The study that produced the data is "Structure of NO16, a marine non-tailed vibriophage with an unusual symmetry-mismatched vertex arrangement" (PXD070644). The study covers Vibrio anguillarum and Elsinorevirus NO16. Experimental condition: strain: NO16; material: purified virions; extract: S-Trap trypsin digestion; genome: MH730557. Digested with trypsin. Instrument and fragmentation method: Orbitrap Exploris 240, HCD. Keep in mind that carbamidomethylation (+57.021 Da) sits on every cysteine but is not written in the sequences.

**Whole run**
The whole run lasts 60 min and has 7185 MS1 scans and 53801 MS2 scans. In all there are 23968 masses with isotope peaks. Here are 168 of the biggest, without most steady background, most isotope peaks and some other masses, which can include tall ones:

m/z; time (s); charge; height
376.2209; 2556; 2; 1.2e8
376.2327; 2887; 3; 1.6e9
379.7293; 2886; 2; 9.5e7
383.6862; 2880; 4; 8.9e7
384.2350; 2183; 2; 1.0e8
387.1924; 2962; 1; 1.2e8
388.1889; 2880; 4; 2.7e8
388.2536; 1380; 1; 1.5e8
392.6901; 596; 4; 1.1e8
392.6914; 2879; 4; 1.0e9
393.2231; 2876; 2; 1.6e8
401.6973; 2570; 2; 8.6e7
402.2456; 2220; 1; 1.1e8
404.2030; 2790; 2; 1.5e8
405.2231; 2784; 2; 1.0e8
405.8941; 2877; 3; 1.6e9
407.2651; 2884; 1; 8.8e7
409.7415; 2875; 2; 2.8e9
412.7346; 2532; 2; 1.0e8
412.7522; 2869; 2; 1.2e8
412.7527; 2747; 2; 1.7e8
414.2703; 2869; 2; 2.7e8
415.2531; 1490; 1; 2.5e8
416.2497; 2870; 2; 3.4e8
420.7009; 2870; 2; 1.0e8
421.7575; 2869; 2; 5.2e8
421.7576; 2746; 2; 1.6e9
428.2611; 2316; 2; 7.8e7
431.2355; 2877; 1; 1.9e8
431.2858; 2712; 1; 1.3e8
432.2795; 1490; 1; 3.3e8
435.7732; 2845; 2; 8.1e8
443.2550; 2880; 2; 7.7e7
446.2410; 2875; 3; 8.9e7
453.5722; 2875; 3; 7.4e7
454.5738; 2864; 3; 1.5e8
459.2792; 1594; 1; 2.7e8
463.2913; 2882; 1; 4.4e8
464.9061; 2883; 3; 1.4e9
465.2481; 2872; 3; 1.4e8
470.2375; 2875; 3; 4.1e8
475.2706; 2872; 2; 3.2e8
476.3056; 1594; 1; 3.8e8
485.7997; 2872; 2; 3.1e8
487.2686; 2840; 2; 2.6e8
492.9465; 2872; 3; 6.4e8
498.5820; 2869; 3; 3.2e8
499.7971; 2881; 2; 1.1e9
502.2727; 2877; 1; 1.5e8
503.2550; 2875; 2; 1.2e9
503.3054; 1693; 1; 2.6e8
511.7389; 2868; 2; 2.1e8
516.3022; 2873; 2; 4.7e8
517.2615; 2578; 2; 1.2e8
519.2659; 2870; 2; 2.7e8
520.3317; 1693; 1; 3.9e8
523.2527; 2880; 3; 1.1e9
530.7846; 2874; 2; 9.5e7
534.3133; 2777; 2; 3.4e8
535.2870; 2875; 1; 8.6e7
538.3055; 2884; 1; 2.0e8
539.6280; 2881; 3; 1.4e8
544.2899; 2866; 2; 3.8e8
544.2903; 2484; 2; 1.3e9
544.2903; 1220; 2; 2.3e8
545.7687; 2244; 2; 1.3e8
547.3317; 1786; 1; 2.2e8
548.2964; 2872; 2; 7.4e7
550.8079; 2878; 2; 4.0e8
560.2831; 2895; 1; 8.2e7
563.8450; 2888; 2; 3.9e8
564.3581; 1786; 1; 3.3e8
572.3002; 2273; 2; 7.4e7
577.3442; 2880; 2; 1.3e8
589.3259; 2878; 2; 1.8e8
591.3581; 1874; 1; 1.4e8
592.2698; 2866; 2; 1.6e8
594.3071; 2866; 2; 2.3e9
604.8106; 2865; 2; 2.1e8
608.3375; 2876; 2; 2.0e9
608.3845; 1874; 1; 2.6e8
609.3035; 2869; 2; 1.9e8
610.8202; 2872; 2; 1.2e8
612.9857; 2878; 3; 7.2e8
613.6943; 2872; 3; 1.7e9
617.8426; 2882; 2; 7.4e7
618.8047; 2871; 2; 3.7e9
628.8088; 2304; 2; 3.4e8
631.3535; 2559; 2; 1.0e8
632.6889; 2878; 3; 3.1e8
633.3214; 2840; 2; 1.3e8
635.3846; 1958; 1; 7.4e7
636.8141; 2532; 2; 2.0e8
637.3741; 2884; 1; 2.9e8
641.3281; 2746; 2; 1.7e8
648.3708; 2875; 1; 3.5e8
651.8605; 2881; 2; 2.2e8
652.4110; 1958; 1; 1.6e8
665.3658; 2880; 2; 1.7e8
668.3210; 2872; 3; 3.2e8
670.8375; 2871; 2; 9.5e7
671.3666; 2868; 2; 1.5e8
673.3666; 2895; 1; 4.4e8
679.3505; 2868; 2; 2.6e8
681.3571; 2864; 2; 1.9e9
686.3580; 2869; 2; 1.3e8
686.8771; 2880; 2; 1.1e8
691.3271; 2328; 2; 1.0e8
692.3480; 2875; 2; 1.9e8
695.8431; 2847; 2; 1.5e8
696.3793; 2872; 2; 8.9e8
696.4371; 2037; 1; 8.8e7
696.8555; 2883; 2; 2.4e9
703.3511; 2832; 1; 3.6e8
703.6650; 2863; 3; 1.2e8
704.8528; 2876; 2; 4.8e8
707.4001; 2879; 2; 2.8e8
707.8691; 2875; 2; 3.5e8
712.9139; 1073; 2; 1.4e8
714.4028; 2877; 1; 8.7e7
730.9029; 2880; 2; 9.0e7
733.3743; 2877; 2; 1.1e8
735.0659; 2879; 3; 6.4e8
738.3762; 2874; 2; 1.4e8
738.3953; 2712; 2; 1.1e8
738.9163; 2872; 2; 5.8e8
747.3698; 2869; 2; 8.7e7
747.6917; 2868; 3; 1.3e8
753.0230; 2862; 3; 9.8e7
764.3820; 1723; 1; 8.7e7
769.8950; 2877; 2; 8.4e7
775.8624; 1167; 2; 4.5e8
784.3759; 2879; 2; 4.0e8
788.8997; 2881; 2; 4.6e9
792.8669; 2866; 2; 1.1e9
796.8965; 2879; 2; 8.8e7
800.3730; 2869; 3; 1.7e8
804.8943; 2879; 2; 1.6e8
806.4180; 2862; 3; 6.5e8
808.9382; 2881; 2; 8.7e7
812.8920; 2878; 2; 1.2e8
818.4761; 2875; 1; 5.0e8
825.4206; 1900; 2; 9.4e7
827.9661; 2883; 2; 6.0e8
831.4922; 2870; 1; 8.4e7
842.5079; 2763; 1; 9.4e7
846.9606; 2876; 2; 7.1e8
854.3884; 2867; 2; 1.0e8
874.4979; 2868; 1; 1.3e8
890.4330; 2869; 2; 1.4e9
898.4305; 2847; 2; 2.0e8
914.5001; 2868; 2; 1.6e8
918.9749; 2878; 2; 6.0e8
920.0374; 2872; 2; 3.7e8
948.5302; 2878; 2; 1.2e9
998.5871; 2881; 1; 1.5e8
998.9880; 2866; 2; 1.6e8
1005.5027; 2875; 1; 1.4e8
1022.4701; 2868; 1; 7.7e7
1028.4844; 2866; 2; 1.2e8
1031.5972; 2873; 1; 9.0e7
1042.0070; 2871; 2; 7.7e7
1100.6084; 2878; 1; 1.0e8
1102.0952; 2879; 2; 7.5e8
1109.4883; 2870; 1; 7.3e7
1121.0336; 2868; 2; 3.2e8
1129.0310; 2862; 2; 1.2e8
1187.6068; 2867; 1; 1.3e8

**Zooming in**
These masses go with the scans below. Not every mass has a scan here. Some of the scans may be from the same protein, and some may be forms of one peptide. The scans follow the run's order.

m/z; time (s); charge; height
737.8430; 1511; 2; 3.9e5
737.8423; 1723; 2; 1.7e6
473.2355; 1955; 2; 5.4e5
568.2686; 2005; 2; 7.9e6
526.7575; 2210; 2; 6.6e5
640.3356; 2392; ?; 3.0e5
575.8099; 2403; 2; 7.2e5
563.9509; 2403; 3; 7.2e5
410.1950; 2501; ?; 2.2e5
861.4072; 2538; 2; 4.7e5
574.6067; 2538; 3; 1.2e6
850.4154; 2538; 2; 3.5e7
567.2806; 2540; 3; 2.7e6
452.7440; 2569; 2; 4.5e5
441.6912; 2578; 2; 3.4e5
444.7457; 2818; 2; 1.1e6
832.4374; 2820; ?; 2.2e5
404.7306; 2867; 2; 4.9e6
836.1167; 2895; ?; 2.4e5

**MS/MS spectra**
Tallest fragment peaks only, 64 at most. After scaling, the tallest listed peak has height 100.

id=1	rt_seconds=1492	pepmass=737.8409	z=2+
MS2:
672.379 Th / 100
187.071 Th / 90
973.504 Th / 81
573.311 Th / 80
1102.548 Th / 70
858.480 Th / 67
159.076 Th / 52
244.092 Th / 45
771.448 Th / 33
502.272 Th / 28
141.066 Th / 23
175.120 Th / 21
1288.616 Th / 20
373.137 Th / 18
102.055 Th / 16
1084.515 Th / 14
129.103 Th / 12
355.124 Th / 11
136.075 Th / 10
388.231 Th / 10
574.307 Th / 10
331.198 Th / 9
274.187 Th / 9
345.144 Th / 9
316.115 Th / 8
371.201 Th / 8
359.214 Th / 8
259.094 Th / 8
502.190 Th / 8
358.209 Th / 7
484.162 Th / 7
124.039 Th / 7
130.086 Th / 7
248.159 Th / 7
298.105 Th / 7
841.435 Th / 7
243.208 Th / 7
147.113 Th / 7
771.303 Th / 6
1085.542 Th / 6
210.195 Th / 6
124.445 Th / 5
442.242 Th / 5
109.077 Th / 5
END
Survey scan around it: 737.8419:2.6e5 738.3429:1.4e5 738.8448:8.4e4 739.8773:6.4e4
Peaks accounted for: y1 = 175.120 | y2 = 274.187 | y3 = 388.231 | y4 = 502.272 | y5 = 573.311 | y6 = 672.379 | y7 = 771.448 | y8 = 858.480 | y9 = 973.504 | y10 = 1102.548 | y12 = 1288.616 | b2 = 187.071 | b3 = 244.092 | b4 = 373.137 | y3-NH3 = 371.201 | b4-H2O = 355.124 | b5-H2O = 484.162 | a2 = 159.076 | internal EE = 259.094 | internal GEE-H2O = 298.105 | internal GEE = 316.115 | imm(E) = 102.055
Leading candidate: N(+0.98)AGEEDSVVANNVR (98%)
Protein: Chaperonin GroEL (groL, A0ABD4KMS5)

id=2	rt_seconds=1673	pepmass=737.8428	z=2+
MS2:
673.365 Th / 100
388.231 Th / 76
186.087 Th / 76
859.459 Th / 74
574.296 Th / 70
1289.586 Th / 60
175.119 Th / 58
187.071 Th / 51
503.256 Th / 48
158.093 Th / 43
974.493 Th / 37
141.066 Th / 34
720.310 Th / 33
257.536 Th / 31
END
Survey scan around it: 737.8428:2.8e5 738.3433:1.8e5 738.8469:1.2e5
Peaks accounted for: y1 = 175.119 | y3 = 388.231 | y4 = 503.256 | y5 = 574.296 | y6 = 673.365 | y8 = 859.459 | y9 = 974.493 | y12 = 1289.586 | b2 = 186.087 | a2 = 158.093 | internal GE = 187.071
Leading candidate: NAGEEDSVVAN(+0.98)NVR (95%)
Protein: Chaperonin GroEL (groL, A0ABD4KMS5)

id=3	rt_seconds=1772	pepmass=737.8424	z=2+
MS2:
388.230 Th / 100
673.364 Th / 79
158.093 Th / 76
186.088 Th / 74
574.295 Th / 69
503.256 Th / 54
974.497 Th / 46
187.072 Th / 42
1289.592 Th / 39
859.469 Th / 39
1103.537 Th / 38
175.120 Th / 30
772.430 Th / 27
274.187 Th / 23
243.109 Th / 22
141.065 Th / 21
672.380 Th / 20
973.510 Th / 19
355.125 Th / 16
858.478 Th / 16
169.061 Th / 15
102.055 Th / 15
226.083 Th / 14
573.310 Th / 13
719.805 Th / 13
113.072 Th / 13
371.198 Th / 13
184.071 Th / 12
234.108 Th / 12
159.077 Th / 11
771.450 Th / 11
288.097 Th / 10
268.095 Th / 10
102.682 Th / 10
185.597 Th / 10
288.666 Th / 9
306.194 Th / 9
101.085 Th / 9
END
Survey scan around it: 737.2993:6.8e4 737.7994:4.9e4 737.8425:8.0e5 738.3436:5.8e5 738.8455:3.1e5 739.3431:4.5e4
The same precursor as scan 2, but 2 min later. Shared peaks include scan 2's y1, y3, y4, y5, y6, y8, y9 and y12.
Peaks accounted for: y1 = 175.120 | y2 = 274.187 | y3 = 388.230 | y4 = 503.256 | y5 = 574.295 | y6 = 673.364 | y7 = 772.430 | y8 = 859.469 | y9 = 974.497 | y10 = 1103.537 | y12 = 1289.592 | b2 = 186.088 | b3 = 243.109 | y3-NH3 = 371.198 | b2-NH3 = 169.061 | b3-NH3 = 226.083 | b4-NH3 = 355.125 | a2 = 158.093 | internal GE-CO = 159.077 | internal GE = 187.072 | imm(E) = 102.055
Leading candidate: NAGEEDSVVAN(+0.98)NVR (85%); or NAGEEDSVVANN(+0.98)VR (15%)
Protein: Chaperonin GroEL (groL, A0ABD4KMS5)

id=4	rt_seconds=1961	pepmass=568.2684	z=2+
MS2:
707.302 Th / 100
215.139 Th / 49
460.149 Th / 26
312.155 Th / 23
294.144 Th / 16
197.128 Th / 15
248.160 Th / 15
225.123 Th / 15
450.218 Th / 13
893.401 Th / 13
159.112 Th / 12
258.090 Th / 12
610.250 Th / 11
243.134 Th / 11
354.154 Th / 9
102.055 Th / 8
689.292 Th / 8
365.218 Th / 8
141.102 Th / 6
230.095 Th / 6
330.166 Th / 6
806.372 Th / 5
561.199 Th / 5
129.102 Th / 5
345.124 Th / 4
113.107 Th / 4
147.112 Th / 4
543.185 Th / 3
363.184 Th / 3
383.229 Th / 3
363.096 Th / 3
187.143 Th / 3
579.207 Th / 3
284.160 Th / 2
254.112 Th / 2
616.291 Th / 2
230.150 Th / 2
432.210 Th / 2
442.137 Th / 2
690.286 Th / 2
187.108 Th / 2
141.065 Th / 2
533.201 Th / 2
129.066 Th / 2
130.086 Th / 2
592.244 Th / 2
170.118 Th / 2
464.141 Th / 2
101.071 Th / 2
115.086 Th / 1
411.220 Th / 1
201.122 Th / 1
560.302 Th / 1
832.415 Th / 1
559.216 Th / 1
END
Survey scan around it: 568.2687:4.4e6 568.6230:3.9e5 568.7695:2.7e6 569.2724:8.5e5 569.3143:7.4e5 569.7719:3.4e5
Peaks accounted for: y1 = 147.112 | y2 = 248.160 | y3 = 363.184 | y4 = 450.218 | y5 = 610.250 | y6 = 707.302 | y6++ = 354.154 | y7 = 806.372 | y8 = 893.401 | b2 = 243.134 | b3 = 330.166 | y1-H2O = 129.102 | y1-NH3 = 130.086 | y2-H2O = 230.150 | y4-H2O = 432.210 | y5-H2O = 592.244 | y6-H2O = 689.292 | b2-H2O = 225.123 | b3-H2O = 312.155 | b4-H2O = 411.220 | a1 = 102.055 | a2 = 215.139 | internal SV-CO = 159.112 | internal SV = 187.108 | internal VP = 197.128 | internal LS = 201.122 | internal PC-CO = 230.095 | internal PC = 258.090 | internal SVP = 284.160 | internal PCS = 345.124 | internal CSD = 363.096 | internal PCSD = 460.149 | internal CSDT = 464.141 | internal PCSDT = 561.199
Leading candidate: ELSVPCSDTK (99%)
Protein: Chaperonin GroEL (groL, A0ABD4KMS5)

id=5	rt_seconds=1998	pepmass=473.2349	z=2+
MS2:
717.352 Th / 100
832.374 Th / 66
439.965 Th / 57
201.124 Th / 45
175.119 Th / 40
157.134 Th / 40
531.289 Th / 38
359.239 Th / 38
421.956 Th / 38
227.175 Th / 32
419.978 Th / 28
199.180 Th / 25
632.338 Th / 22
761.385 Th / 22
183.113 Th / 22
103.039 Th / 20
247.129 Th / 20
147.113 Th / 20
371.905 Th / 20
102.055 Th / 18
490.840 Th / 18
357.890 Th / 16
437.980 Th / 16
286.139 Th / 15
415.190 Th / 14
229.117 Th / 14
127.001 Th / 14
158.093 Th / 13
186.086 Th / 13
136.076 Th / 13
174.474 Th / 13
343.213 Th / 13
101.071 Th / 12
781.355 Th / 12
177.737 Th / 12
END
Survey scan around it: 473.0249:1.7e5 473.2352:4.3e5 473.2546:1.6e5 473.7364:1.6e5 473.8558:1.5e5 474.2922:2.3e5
Peaks accounted for: y1 = 175.119 | y3 = 359.239 | y5 = 531.289 | y7 = 717.352 | y8 = 832.374 | b2 = 229.117 | b3 = 286.139 | y1-NH3 = 158.093 | a2 = 201.124 | imm(E) = 102.055
Leading candidate: LDGEGDIAR (99%)
Protein: DUF87 domain-containing protein (EAY07_15860, A0AAW4AK00)

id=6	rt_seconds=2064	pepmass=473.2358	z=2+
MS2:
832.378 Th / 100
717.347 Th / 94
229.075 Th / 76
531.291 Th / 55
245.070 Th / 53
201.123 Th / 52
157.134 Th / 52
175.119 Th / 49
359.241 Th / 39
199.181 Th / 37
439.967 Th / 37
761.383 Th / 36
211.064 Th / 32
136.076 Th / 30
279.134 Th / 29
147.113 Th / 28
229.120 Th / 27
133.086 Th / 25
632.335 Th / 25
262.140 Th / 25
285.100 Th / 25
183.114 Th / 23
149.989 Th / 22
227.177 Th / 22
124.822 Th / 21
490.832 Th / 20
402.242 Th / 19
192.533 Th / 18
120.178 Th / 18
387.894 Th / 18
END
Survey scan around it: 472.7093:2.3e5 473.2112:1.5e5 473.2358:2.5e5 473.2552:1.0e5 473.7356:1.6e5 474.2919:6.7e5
The same precursor as scan 5. The peaks in common include scan 5's b2, y1, y3, y5, y7 and y8.
Peaks accounted for: y1 = 175.119 | y3 = 359.241 | y5 = 531.291 | y7 = 717.347 | y8 = 832.378 | b2 = 229.120 | a2 = 201.123
Leading candidate: LDGEGDIAR (98%)
Protein: DUF87 domain-containing protein (EAY07_15860, A0AAW4AK00)

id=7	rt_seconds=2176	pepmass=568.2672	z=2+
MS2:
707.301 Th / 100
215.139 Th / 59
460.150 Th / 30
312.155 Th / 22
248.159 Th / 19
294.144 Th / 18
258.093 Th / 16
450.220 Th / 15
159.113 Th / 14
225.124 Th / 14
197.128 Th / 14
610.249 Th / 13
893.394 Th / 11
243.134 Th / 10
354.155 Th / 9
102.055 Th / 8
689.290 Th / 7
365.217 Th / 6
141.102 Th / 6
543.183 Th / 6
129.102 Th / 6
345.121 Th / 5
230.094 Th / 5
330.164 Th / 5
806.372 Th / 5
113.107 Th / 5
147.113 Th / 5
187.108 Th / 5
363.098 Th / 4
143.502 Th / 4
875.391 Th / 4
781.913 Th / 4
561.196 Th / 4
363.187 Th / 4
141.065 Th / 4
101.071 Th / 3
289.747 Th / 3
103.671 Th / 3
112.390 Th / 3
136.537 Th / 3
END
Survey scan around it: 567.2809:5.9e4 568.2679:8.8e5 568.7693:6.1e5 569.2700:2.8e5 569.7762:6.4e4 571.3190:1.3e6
Same precursor as scan 4, but 4 min later. The peaks in common include that scan's y2, y3, y4, y5, y6, y6++, y7 and y8.
Peaks accounted for: y1 = 147.113 | y2 = 248.159 | y3 = 363.187 | y4 = 450.220 | y5 = 610.249 | y6 = 707.301 | y6++ = 354.155 | y7 = 806.372 | y8 = 893.394 | b2 = 243.134 | b3 = 330.164 | y1-H2O = 129.102 | y6-H2O = 689.290 | y8-H2O = 875.391 | b2-H2O = 225.124 | b3-H2O = 312.155 | a1 = 102.055 | a2 = 215.139 | internal SV-CO = 159.113 | internal SV = 187.108 | internal VP = 197.128 | internal PC-CO = 230.094 | internal PC = 258.093 | internal PCS = 345.121 | internal CSD = 363.098 | internal PCSD = 460.150 | internal PCSDT = 561.196
Leading candidate: ELSVPCSDTK (99%)
Protein: Chaperonin GroEL (groL, A0ABD4KMS5)

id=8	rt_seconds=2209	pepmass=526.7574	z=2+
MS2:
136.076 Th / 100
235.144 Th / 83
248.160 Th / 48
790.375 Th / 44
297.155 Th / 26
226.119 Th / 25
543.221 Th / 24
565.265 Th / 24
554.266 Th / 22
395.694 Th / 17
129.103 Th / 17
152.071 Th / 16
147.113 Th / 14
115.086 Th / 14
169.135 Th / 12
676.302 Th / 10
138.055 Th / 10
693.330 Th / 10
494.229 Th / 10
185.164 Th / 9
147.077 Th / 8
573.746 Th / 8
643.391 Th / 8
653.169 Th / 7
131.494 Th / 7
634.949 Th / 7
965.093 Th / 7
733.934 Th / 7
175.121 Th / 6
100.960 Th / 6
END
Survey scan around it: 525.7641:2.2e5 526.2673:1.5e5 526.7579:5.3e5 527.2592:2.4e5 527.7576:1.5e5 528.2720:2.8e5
Peaks accounted for: y1 = 147.113 | y2 = 248.160 | y4 = 494.229 | y5 = 565.265 | y6 = 693.330 | y7 = 790.375 | y7++ = 395.694 | y1-H2O = 129.103 | y6-NH3 = 676.302 | a2 = 235.144 | internal PQ = 226.119 | internal PQA = 297.155 | internal PQAMD = 543.221 | imm(Y) = 136.076
Leading candidate: YVPQAMDTK (99%)
Protein: DUF87 domain-containing protein (EAY07_15860, A0AAW4AK00)

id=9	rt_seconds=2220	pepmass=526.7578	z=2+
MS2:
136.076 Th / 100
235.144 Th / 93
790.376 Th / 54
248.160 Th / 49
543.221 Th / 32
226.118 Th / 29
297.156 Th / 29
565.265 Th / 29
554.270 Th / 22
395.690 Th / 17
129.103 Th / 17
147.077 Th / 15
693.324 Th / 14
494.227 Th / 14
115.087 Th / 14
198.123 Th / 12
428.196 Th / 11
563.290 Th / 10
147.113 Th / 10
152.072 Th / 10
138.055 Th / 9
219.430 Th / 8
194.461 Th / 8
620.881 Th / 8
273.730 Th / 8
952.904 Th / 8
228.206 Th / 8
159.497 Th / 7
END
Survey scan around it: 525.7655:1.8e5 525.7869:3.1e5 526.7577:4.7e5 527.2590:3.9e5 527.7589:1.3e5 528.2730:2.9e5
The same precursor as scan 8 and at about the same time. Recurring here: that scan's y1, y2, y4, y5, y6, y7 and y7++.
Peaks accounted for: y1 = 147.113 | y2 = 248.160 | y4 = 494.227 | y5 = 565.265 | y6 = 693.324 | y7 = 790.376 | y7++ = 395.690 | y1-H2O = 129.103 | a2 = 235.144 | internal PQ-CO = 198.123 | internal PQ = 226.118 | internal PQA = 297.156 | internal PQAM = 428.196 | internal PQAMD = 543.221 | imm(Y) = 136.076
Leading candidate: YVPQAMDTK (99%)
Protein: DUF87 domain-containing protein (EAY07_15860, A0AAW4AK00)

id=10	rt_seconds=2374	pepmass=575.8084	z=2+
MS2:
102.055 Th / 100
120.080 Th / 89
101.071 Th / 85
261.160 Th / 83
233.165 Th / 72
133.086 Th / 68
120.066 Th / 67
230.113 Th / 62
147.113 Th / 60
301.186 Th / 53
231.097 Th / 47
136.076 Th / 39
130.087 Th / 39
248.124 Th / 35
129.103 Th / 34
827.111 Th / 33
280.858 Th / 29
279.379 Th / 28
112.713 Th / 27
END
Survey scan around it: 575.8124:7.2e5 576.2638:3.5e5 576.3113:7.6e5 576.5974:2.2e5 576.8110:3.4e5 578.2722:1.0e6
Peaks accounted for: no assignments
Leading candidate: unidentified

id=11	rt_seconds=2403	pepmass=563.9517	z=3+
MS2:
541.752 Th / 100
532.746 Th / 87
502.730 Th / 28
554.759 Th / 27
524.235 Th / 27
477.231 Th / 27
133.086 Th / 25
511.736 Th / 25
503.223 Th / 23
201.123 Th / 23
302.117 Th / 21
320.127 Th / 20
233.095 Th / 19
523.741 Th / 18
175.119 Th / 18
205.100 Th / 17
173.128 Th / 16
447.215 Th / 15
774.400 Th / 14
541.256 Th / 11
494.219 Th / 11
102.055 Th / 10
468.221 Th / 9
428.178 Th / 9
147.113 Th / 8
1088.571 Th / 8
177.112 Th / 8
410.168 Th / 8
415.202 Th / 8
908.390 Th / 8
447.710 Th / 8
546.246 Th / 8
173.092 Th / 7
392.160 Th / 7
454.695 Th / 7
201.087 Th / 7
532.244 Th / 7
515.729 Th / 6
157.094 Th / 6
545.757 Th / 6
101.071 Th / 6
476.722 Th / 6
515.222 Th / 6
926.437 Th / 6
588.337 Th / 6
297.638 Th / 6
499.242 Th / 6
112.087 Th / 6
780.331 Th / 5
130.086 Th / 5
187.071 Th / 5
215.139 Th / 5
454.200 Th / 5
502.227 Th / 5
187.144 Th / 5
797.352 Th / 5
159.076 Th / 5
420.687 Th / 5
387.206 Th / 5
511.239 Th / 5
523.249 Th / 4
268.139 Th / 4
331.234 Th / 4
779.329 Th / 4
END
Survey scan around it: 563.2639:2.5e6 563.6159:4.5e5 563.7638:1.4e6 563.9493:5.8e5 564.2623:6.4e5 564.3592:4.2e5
Peaks accounted for: y1 = 147.113 | y3 = 331.234 | y5 = 588.337 | y7 = 774.400 | y1-NH3 = 130.086 | b4-H2O = 428.178 | b5-H2O = 541.256 | a1 = 102.055 | imm(Q) = 101.071
Leading candidate: ENTTIIDGAGEEQAIK with an M+1 precursor (80%)
Protein: Chaperonin GroEL (groL, A0ABD4KMS5), if the peptide is right

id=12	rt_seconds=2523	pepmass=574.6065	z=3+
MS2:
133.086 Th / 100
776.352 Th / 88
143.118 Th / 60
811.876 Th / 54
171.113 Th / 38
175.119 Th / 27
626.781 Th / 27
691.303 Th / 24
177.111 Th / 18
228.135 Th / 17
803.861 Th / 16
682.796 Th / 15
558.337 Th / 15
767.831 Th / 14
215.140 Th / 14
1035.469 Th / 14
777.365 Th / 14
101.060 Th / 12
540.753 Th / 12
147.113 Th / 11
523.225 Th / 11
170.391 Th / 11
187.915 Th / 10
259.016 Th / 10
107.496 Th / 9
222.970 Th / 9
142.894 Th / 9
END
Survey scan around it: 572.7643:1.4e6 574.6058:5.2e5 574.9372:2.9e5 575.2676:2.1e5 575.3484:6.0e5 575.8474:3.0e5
Peaks accounted for: y1 = 175.119 | y5 = 558.337 | y9++ = 540.753 | y11++ = 626.781 | y12++ = 691.303 | y14++ = 776.352 | y15++ = 811.876 | b2 = 171.113 | b3 = 228.135 | y12-NH3++ = 682.796 | y14-NH3++ = 767.831 | a2 = 143.118
Leading candidate: VAGLEGDNEEQNVGIR + a sodium ion in place of a proton (+21.982 Da) (site open) (90%)
Protein: Chaperonin GroEL (groL, A0ABD4KMS5)

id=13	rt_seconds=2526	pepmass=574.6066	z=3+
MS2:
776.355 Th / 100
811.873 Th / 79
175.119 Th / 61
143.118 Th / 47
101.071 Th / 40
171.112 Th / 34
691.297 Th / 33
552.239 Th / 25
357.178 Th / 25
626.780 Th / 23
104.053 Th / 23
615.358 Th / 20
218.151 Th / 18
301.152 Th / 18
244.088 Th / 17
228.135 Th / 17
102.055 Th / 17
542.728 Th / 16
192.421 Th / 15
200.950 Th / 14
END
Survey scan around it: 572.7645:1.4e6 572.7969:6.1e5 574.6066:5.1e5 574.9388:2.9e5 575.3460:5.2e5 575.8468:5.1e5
Peaks accounted for: y1 = 175.119 | y11++ = 626.780 | y12++ = 691.297 | y14++ = 776.355 | y15++ = 811.873 | b2 = 171.112 | b3 = 228.135 | a2 = 143.118 | internal GLEG = 357.178 | imm(Q) = 101.071 | imm(E) = 102.055
Leading candidate: VAGLEGDNEEQNVGIR, carrying a sodium ion in place of a proton (+21.982 Da) at an undetermined site (40%)
Protein: Chaperonin GroEL (groL, A0ABD4KMS5), if the peptide is right

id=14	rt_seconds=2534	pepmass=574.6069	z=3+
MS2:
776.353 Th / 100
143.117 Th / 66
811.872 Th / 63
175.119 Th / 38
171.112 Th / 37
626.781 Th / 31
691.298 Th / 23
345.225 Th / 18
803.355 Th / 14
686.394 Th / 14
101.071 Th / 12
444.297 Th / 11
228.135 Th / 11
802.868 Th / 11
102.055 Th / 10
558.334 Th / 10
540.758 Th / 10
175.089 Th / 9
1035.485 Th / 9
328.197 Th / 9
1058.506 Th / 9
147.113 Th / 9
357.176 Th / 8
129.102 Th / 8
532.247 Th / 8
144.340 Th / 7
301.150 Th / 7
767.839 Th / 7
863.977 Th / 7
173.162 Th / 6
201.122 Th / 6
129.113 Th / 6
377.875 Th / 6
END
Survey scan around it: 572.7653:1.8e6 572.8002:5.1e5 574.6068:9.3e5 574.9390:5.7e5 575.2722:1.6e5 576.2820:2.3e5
Same precursor as scan 12 and at about the same time. Recurring here: scan 12's b3, y1, y5, y9++, y11++, y12++, y14++ and y15++.
Peaks accounted for: y1 = 175.119 | y3 = 345.225 | y4 = 444.297 | y5 = 558.334 | y6 = 686.394 | y9++ = 540.758 | y11++ = 626.781 | y12++ = 691.298 | y14++ = 776.353 | y15++ = 811.872 | b2 = 171.112 | b3 = 228.135 | y3-NH3 = 328.197 | y9-NH3++ = 532.247 | y14-NH3++ = 767.839 | y15-H2O++ = 802.868 | y15-NH3++ = 803.355 | a2 = 143.117 | internal GLEG = 357.176 | imm(Q) = 101.071 | imm(E) = 102.055 | imm(R) = 129.113
Leading candidate: VAGLEGDNEEQNVGIR + a sodium ion in place of a proton (+21.982 Da) (site open) (90%)
Protein: Chaperonin GroEL (groL, A0ABD4KMS5)

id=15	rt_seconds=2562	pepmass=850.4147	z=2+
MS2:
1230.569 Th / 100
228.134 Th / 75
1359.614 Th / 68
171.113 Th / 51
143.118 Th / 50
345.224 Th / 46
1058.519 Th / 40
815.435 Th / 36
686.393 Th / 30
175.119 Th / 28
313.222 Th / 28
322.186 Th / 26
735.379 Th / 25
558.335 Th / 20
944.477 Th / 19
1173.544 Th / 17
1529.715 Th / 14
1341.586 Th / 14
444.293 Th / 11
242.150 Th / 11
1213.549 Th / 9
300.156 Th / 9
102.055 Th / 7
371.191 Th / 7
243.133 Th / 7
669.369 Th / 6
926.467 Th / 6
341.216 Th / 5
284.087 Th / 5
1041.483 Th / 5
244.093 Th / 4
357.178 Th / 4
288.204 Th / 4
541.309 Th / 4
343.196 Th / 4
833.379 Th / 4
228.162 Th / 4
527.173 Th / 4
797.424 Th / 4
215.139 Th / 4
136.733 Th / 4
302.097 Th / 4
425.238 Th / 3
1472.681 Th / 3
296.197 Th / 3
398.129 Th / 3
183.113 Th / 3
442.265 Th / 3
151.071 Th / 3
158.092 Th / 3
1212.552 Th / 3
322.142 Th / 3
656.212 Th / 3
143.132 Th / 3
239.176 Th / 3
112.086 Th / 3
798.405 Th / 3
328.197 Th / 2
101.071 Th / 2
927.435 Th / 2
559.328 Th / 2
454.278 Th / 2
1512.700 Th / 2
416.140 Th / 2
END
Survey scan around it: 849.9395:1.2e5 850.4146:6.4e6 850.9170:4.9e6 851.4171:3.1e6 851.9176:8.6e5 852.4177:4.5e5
Compared with scan 12, the neutral mass is about 21.98 Da lighter. Shared peaks include scan 12's b2, b3, y1 and y5.
Peaks accounted for: y1 = 175.119 | y2 = 288.204 | y3 = 345.224 | y4 = 444.293 | y5 = 558.335 | y6 = 686.393 | y7 = 815.435 | y8 = 944.477 | y9 = 1058.519 | y10 = 1173.544 | y11 = 1230.569 | y12 = 1359.614 | y14 = 1529.715 | b2 = 171.113 | b3 = 228.134 | b4 = 341.216 | y1-NH3 = 158.092 | y3-NH3 = 328.197 | y5-NH3 = 541.309 | y6-NH3 = 669.369 | y7-H2O = 797.424 | y7-NH3 = 798.405 | y8-H2O = 926.467 | y11-H2O = 1212.552 | y11-NH3 = 1213.549 | y14-NH3 = 1512.700 | a2 = 143.118 | a4 = 313.222 | internal LE-CO = 215.139 | internal AGL = 242.150 | internal LE = 243.133 | internal NE = 244.093 | internal EGD-H2O = 284.087 | internal GLE = 300.156 | internal EGD = 302.097 | internal GLEG = 357.178 | internal AGLE = 371.191 | internal EGDN = 416.140 | imm(Q) = 101.071 | imm(E) = 102.055 | imm(R-NH3) = 112.086
Leading candidate: VAGLEGDNEEQNVGIR (99%)
Protein: Chaperonin GroEL (groL, A0ABD4KMS5)

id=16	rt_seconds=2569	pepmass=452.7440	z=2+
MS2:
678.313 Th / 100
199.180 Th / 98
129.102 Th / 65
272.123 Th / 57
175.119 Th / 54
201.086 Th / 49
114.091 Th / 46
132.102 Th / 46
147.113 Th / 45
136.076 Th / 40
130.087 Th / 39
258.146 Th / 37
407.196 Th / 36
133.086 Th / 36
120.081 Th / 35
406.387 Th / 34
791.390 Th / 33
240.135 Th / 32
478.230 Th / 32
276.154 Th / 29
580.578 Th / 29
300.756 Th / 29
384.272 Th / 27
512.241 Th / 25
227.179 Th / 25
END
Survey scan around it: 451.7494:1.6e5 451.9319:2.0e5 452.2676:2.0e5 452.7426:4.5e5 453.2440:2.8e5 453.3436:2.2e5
Peaks accounted for: y1 = 147.113 | y2 = 276.154 | y3 = 407.196 | y4 = 478.230 | y6 = 678.313 | y7 = 791.390 | b2 = 227.179 | y1-H2O = 129.102 | y1-NH3 = 130.087 | y2-H2O = 258.146 | a2 = 199.180 | internal AE = 201.086 | internal AEA = 272.123
Leading candidate: IIAEAMEK (99%)
Protein: Chaperonin GroEL (groL, A0ABD4KMS5)

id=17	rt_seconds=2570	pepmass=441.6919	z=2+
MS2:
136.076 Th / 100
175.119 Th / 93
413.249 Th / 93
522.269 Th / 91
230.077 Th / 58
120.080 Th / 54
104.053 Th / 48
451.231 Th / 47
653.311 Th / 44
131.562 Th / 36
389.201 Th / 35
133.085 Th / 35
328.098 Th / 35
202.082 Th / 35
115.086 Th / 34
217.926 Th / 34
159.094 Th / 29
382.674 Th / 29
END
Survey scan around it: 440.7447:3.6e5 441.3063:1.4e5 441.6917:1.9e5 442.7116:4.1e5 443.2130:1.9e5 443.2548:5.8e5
Peaks accounted for: y1 = 175.119 | y3 = 451.231 | y4 = 522.269 | y5 = 653.311 | b2 = 230.077 | a2 = 202.082 | imm(M) = 104.053 | imm(F) = 120.080
Leading candidate: NDMAFER (95%)
Protein: UvrABC system protein B (uvrB, A0ABR9Z4V1)

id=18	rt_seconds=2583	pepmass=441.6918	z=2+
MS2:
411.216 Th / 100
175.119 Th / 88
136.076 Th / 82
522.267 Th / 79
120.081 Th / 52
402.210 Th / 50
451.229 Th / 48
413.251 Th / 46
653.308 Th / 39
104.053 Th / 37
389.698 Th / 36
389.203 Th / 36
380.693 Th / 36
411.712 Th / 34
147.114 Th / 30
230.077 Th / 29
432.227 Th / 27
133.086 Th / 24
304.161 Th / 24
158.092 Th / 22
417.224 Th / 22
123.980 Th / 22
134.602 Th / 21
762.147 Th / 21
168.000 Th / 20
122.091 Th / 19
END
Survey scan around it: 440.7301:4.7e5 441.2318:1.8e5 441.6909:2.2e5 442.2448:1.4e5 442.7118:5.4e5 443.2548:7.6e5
Same precursor as scan 17 and at about the same time. The peaks in common include that scan's b2, y1, y3, y4 and y5.
Peaks accounted for: y1 = 175.119 | y2 = 304.161 | y3 = 451.229 | y4 = 522.267 | y5 = 653.308 | b2 = 230.077 | y1-NH3 = 158.092 | imm(M) = 104.053 | imm(F) = 120.081
Leading candidate: NDMAFER (99%)
Protein: UvrABC system protein B (uvrB, A0ABR9Z4V1)

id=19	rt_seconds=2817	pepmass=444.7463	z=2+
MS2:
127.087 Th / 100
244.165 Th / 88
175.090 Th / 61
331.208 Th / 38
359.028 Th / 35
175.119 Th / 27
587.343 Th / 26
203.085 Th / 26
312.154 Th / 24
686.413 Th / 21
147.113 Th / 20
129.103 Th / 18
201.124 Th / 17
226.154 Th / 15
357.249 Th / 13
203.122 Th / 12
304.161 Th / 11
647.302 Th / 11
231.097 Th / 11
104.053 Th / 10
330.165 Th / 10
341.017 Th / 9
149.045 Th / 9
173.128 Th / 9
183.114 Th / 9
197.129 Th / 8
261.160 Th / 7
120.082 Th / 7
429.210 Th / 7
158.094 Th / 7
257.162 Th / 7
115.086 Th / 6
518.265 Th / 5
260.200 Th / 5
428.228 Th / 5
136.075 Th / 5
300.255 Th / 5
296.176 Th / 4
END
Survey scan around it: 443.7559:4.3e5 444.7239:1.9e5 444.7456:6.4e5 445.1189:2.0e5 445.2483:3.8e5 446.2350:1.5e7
Peaks accounted for: y1 = 147.113 | y2 = 244.165 | y3 = 357.249 | y5 = 587.343 | y6 = 686.413 | b2 = 203.085 | y1-H2O = 129.103 | y2-H2O = 226.154 | a2 = 175.090 | internal VTE-H2O = 312.154 | internal VTE = 330.165 | imm(M) = 104.053
Leading candidate: AMVTELPK (99%)
Protein: Chaperonin GroEL (groL, A0ABD4KMS5)

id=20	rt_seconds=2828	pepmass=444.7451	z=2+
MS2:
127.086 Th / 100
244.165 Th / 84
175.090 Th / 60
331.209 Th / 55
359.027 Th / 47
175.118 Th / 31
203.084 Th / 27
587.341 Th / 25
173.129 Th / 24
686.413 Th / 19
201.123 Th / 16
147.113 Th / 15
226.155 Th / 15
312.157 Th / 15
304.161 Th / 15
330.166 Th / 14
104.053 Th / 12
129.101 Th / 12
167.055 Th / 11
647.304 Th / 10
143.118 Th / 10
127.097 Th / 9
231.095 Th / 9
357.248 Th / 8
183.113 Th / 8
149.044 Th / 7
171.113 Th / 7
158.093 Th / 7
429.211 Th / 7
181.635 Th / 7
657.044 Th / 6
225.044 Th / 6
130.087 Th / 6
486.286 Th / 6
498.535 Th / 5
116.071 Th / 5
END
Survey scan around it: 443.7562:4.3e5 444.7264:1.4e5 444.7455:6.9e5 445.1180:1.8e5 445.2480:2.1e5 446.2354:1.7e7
The same precursor as scan 19 and at about the same time. The peaks in common include that scan's b2, y1, y2, y3, y5 and y6.
Peaks accounted for: y1 = 147.113 | y2 = 244.165 | y3 = 357.248 | y4 = 486.286 | y5 = 587.341 | y6 = 686.413 | b2 = 203.084 | y1-H2O = 129.101 | y1-NH3 = 130.087 | y2-H2O = 226.155 | a2 = 175.090 | internal VTE-H2O = 312.157 | internal VTE = 330.166 | imm(M) = 104.053
Leading candidate: AMVTELPK (99%)
Protein: Chaperonin GroEL (groL, A0ABD4KMS5)

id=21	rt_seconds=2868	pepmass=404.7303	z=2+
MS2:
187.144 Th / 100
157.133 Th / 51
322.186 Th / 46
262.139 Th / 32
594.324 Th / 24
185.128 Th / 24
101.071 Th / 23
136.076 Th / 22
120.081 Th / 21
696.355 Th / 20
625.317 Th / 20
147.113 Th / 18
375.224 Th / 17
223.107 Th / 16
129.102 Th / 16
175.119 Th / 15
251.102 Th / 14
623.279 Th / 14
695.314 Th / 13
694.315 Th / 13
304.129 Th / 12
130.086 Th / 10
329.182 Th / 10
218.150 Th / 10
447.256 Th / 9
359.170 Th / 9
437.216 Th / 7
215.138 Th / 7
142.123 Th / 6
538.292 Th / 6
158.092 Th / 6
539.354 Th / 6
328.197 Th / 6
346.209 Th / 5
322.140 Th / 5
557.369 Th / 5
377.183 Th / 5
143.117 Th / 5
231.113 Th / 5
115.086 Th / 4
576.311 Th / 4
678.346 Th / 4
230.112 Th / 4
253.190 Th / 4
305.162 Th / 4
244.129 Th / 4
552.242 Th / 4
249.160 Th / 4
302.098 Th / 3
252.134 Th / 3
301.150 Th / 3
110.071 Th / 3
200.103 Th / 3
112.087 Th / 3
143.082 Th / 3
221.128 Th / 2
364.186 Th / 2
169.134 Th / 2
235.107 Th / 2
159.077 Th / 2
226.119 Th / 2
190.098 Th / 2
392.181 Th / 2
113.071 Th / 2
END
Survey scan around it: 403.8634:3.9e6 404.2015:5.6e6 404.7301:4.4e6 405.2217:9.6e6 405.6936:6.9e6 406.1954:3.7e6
Peaks accounted for: y1 = 147.113 | y2 = 218.150 | y3 = 346.209 | y4 = 447.256 | y5 = 594.324 | b2 = 215.138 | y1-H2O = 129.102 | y1-NH3 = 130.086 | y3-H2O = 328.197 | y3-NH3 = 329.182 | y5-H2O = 576.311 | a2 = 187.144 | internal TQA = 301.150 | internal FTQ-H2O = 359.170 | internal FTQ = 377.183 | imm(Q) = 101.071 | imm(F) = 120.081
Leading candidate: TIFTQAK (99%)
Protein: DUF87 domain-containing protein (EAY07_15860, A0AAW4AK00)
Apparently also in the isolation window: LAADDFR (2+, m/z 404.20): y1 = 175.119 | b2 = 185.128 | y2 = 322.186 | y3 = 437.216 | y4 = 552.242 | y5 = 623.279 | y6 = 694.315

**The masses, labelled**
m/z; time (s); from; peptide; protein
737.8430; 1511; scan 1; N(+0.98)AGEEDSVVANNVR; groL
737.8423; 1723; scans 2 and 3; NAGEEDSVVAN(+0.98)NVR; groL
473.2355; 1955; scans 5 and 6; LDGEGDIAR; DUF87 domain-containing protein (A0AAW4AK00)
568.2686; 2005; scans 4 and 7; ELSVPCSDTK; groL
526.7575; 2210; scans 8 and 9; YVPQAMDTK; DUF87 domain-containing protein (A0AAW4AK00)
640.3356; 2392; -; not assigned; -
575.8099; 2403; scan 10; not assigned; -
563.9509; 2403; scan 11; ENTTIIDGAGEEQAIK with an M+1 precursor (uncertain); groL, if the peptide is right
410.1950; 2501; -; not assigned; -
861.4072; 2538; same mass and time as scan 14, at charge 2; VAGLEGDNEEQNVGIR, carrying a sodium ion in place of a proton (+21.982 Da) at an undetermined site; groL
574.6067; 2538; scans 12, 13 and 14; VAGLEGDNEEQNVGIR, carrying a sodium ion in place of a proton (+21.982 Da) at an undetermined site; groL
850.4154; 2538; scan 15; VAGLEGDNEEQNVGIR; groL
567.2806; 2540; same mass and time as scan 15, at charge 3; VAGLEGDNEEQNVGIR; groL
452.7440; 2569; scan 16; IIAEAMEK; groL
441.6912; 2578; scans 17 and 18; NDMAFER; uvrB
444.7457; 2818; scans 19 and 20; AMVTELPK; groL
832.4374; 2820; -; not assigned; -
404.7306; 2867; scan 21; TIFTQAK; DUF87 domain-containing protein (A0AAW4AK00)
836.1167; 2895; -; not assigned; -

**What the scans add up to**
- Scans 1, 2, 3, 4, 7, 12, 14, 15, 16, 19 and 20: 5 peptides of Chaperonin GroEL (groL, A0ABD4KMS5). These scans cover residues 133-142, 161-168, 426-441, 457-470 and 519-526 of its 544 residues. Scans 11 and 13 may belong here too.
- Scans 5, 6, 8, 9 and 21: 3 peptides of DUF87 domain-containing protein (EAY07_15860, A0AAW4AK00). These scans cover residues 75-83, 149-155 and 162-170 of its 224 residues.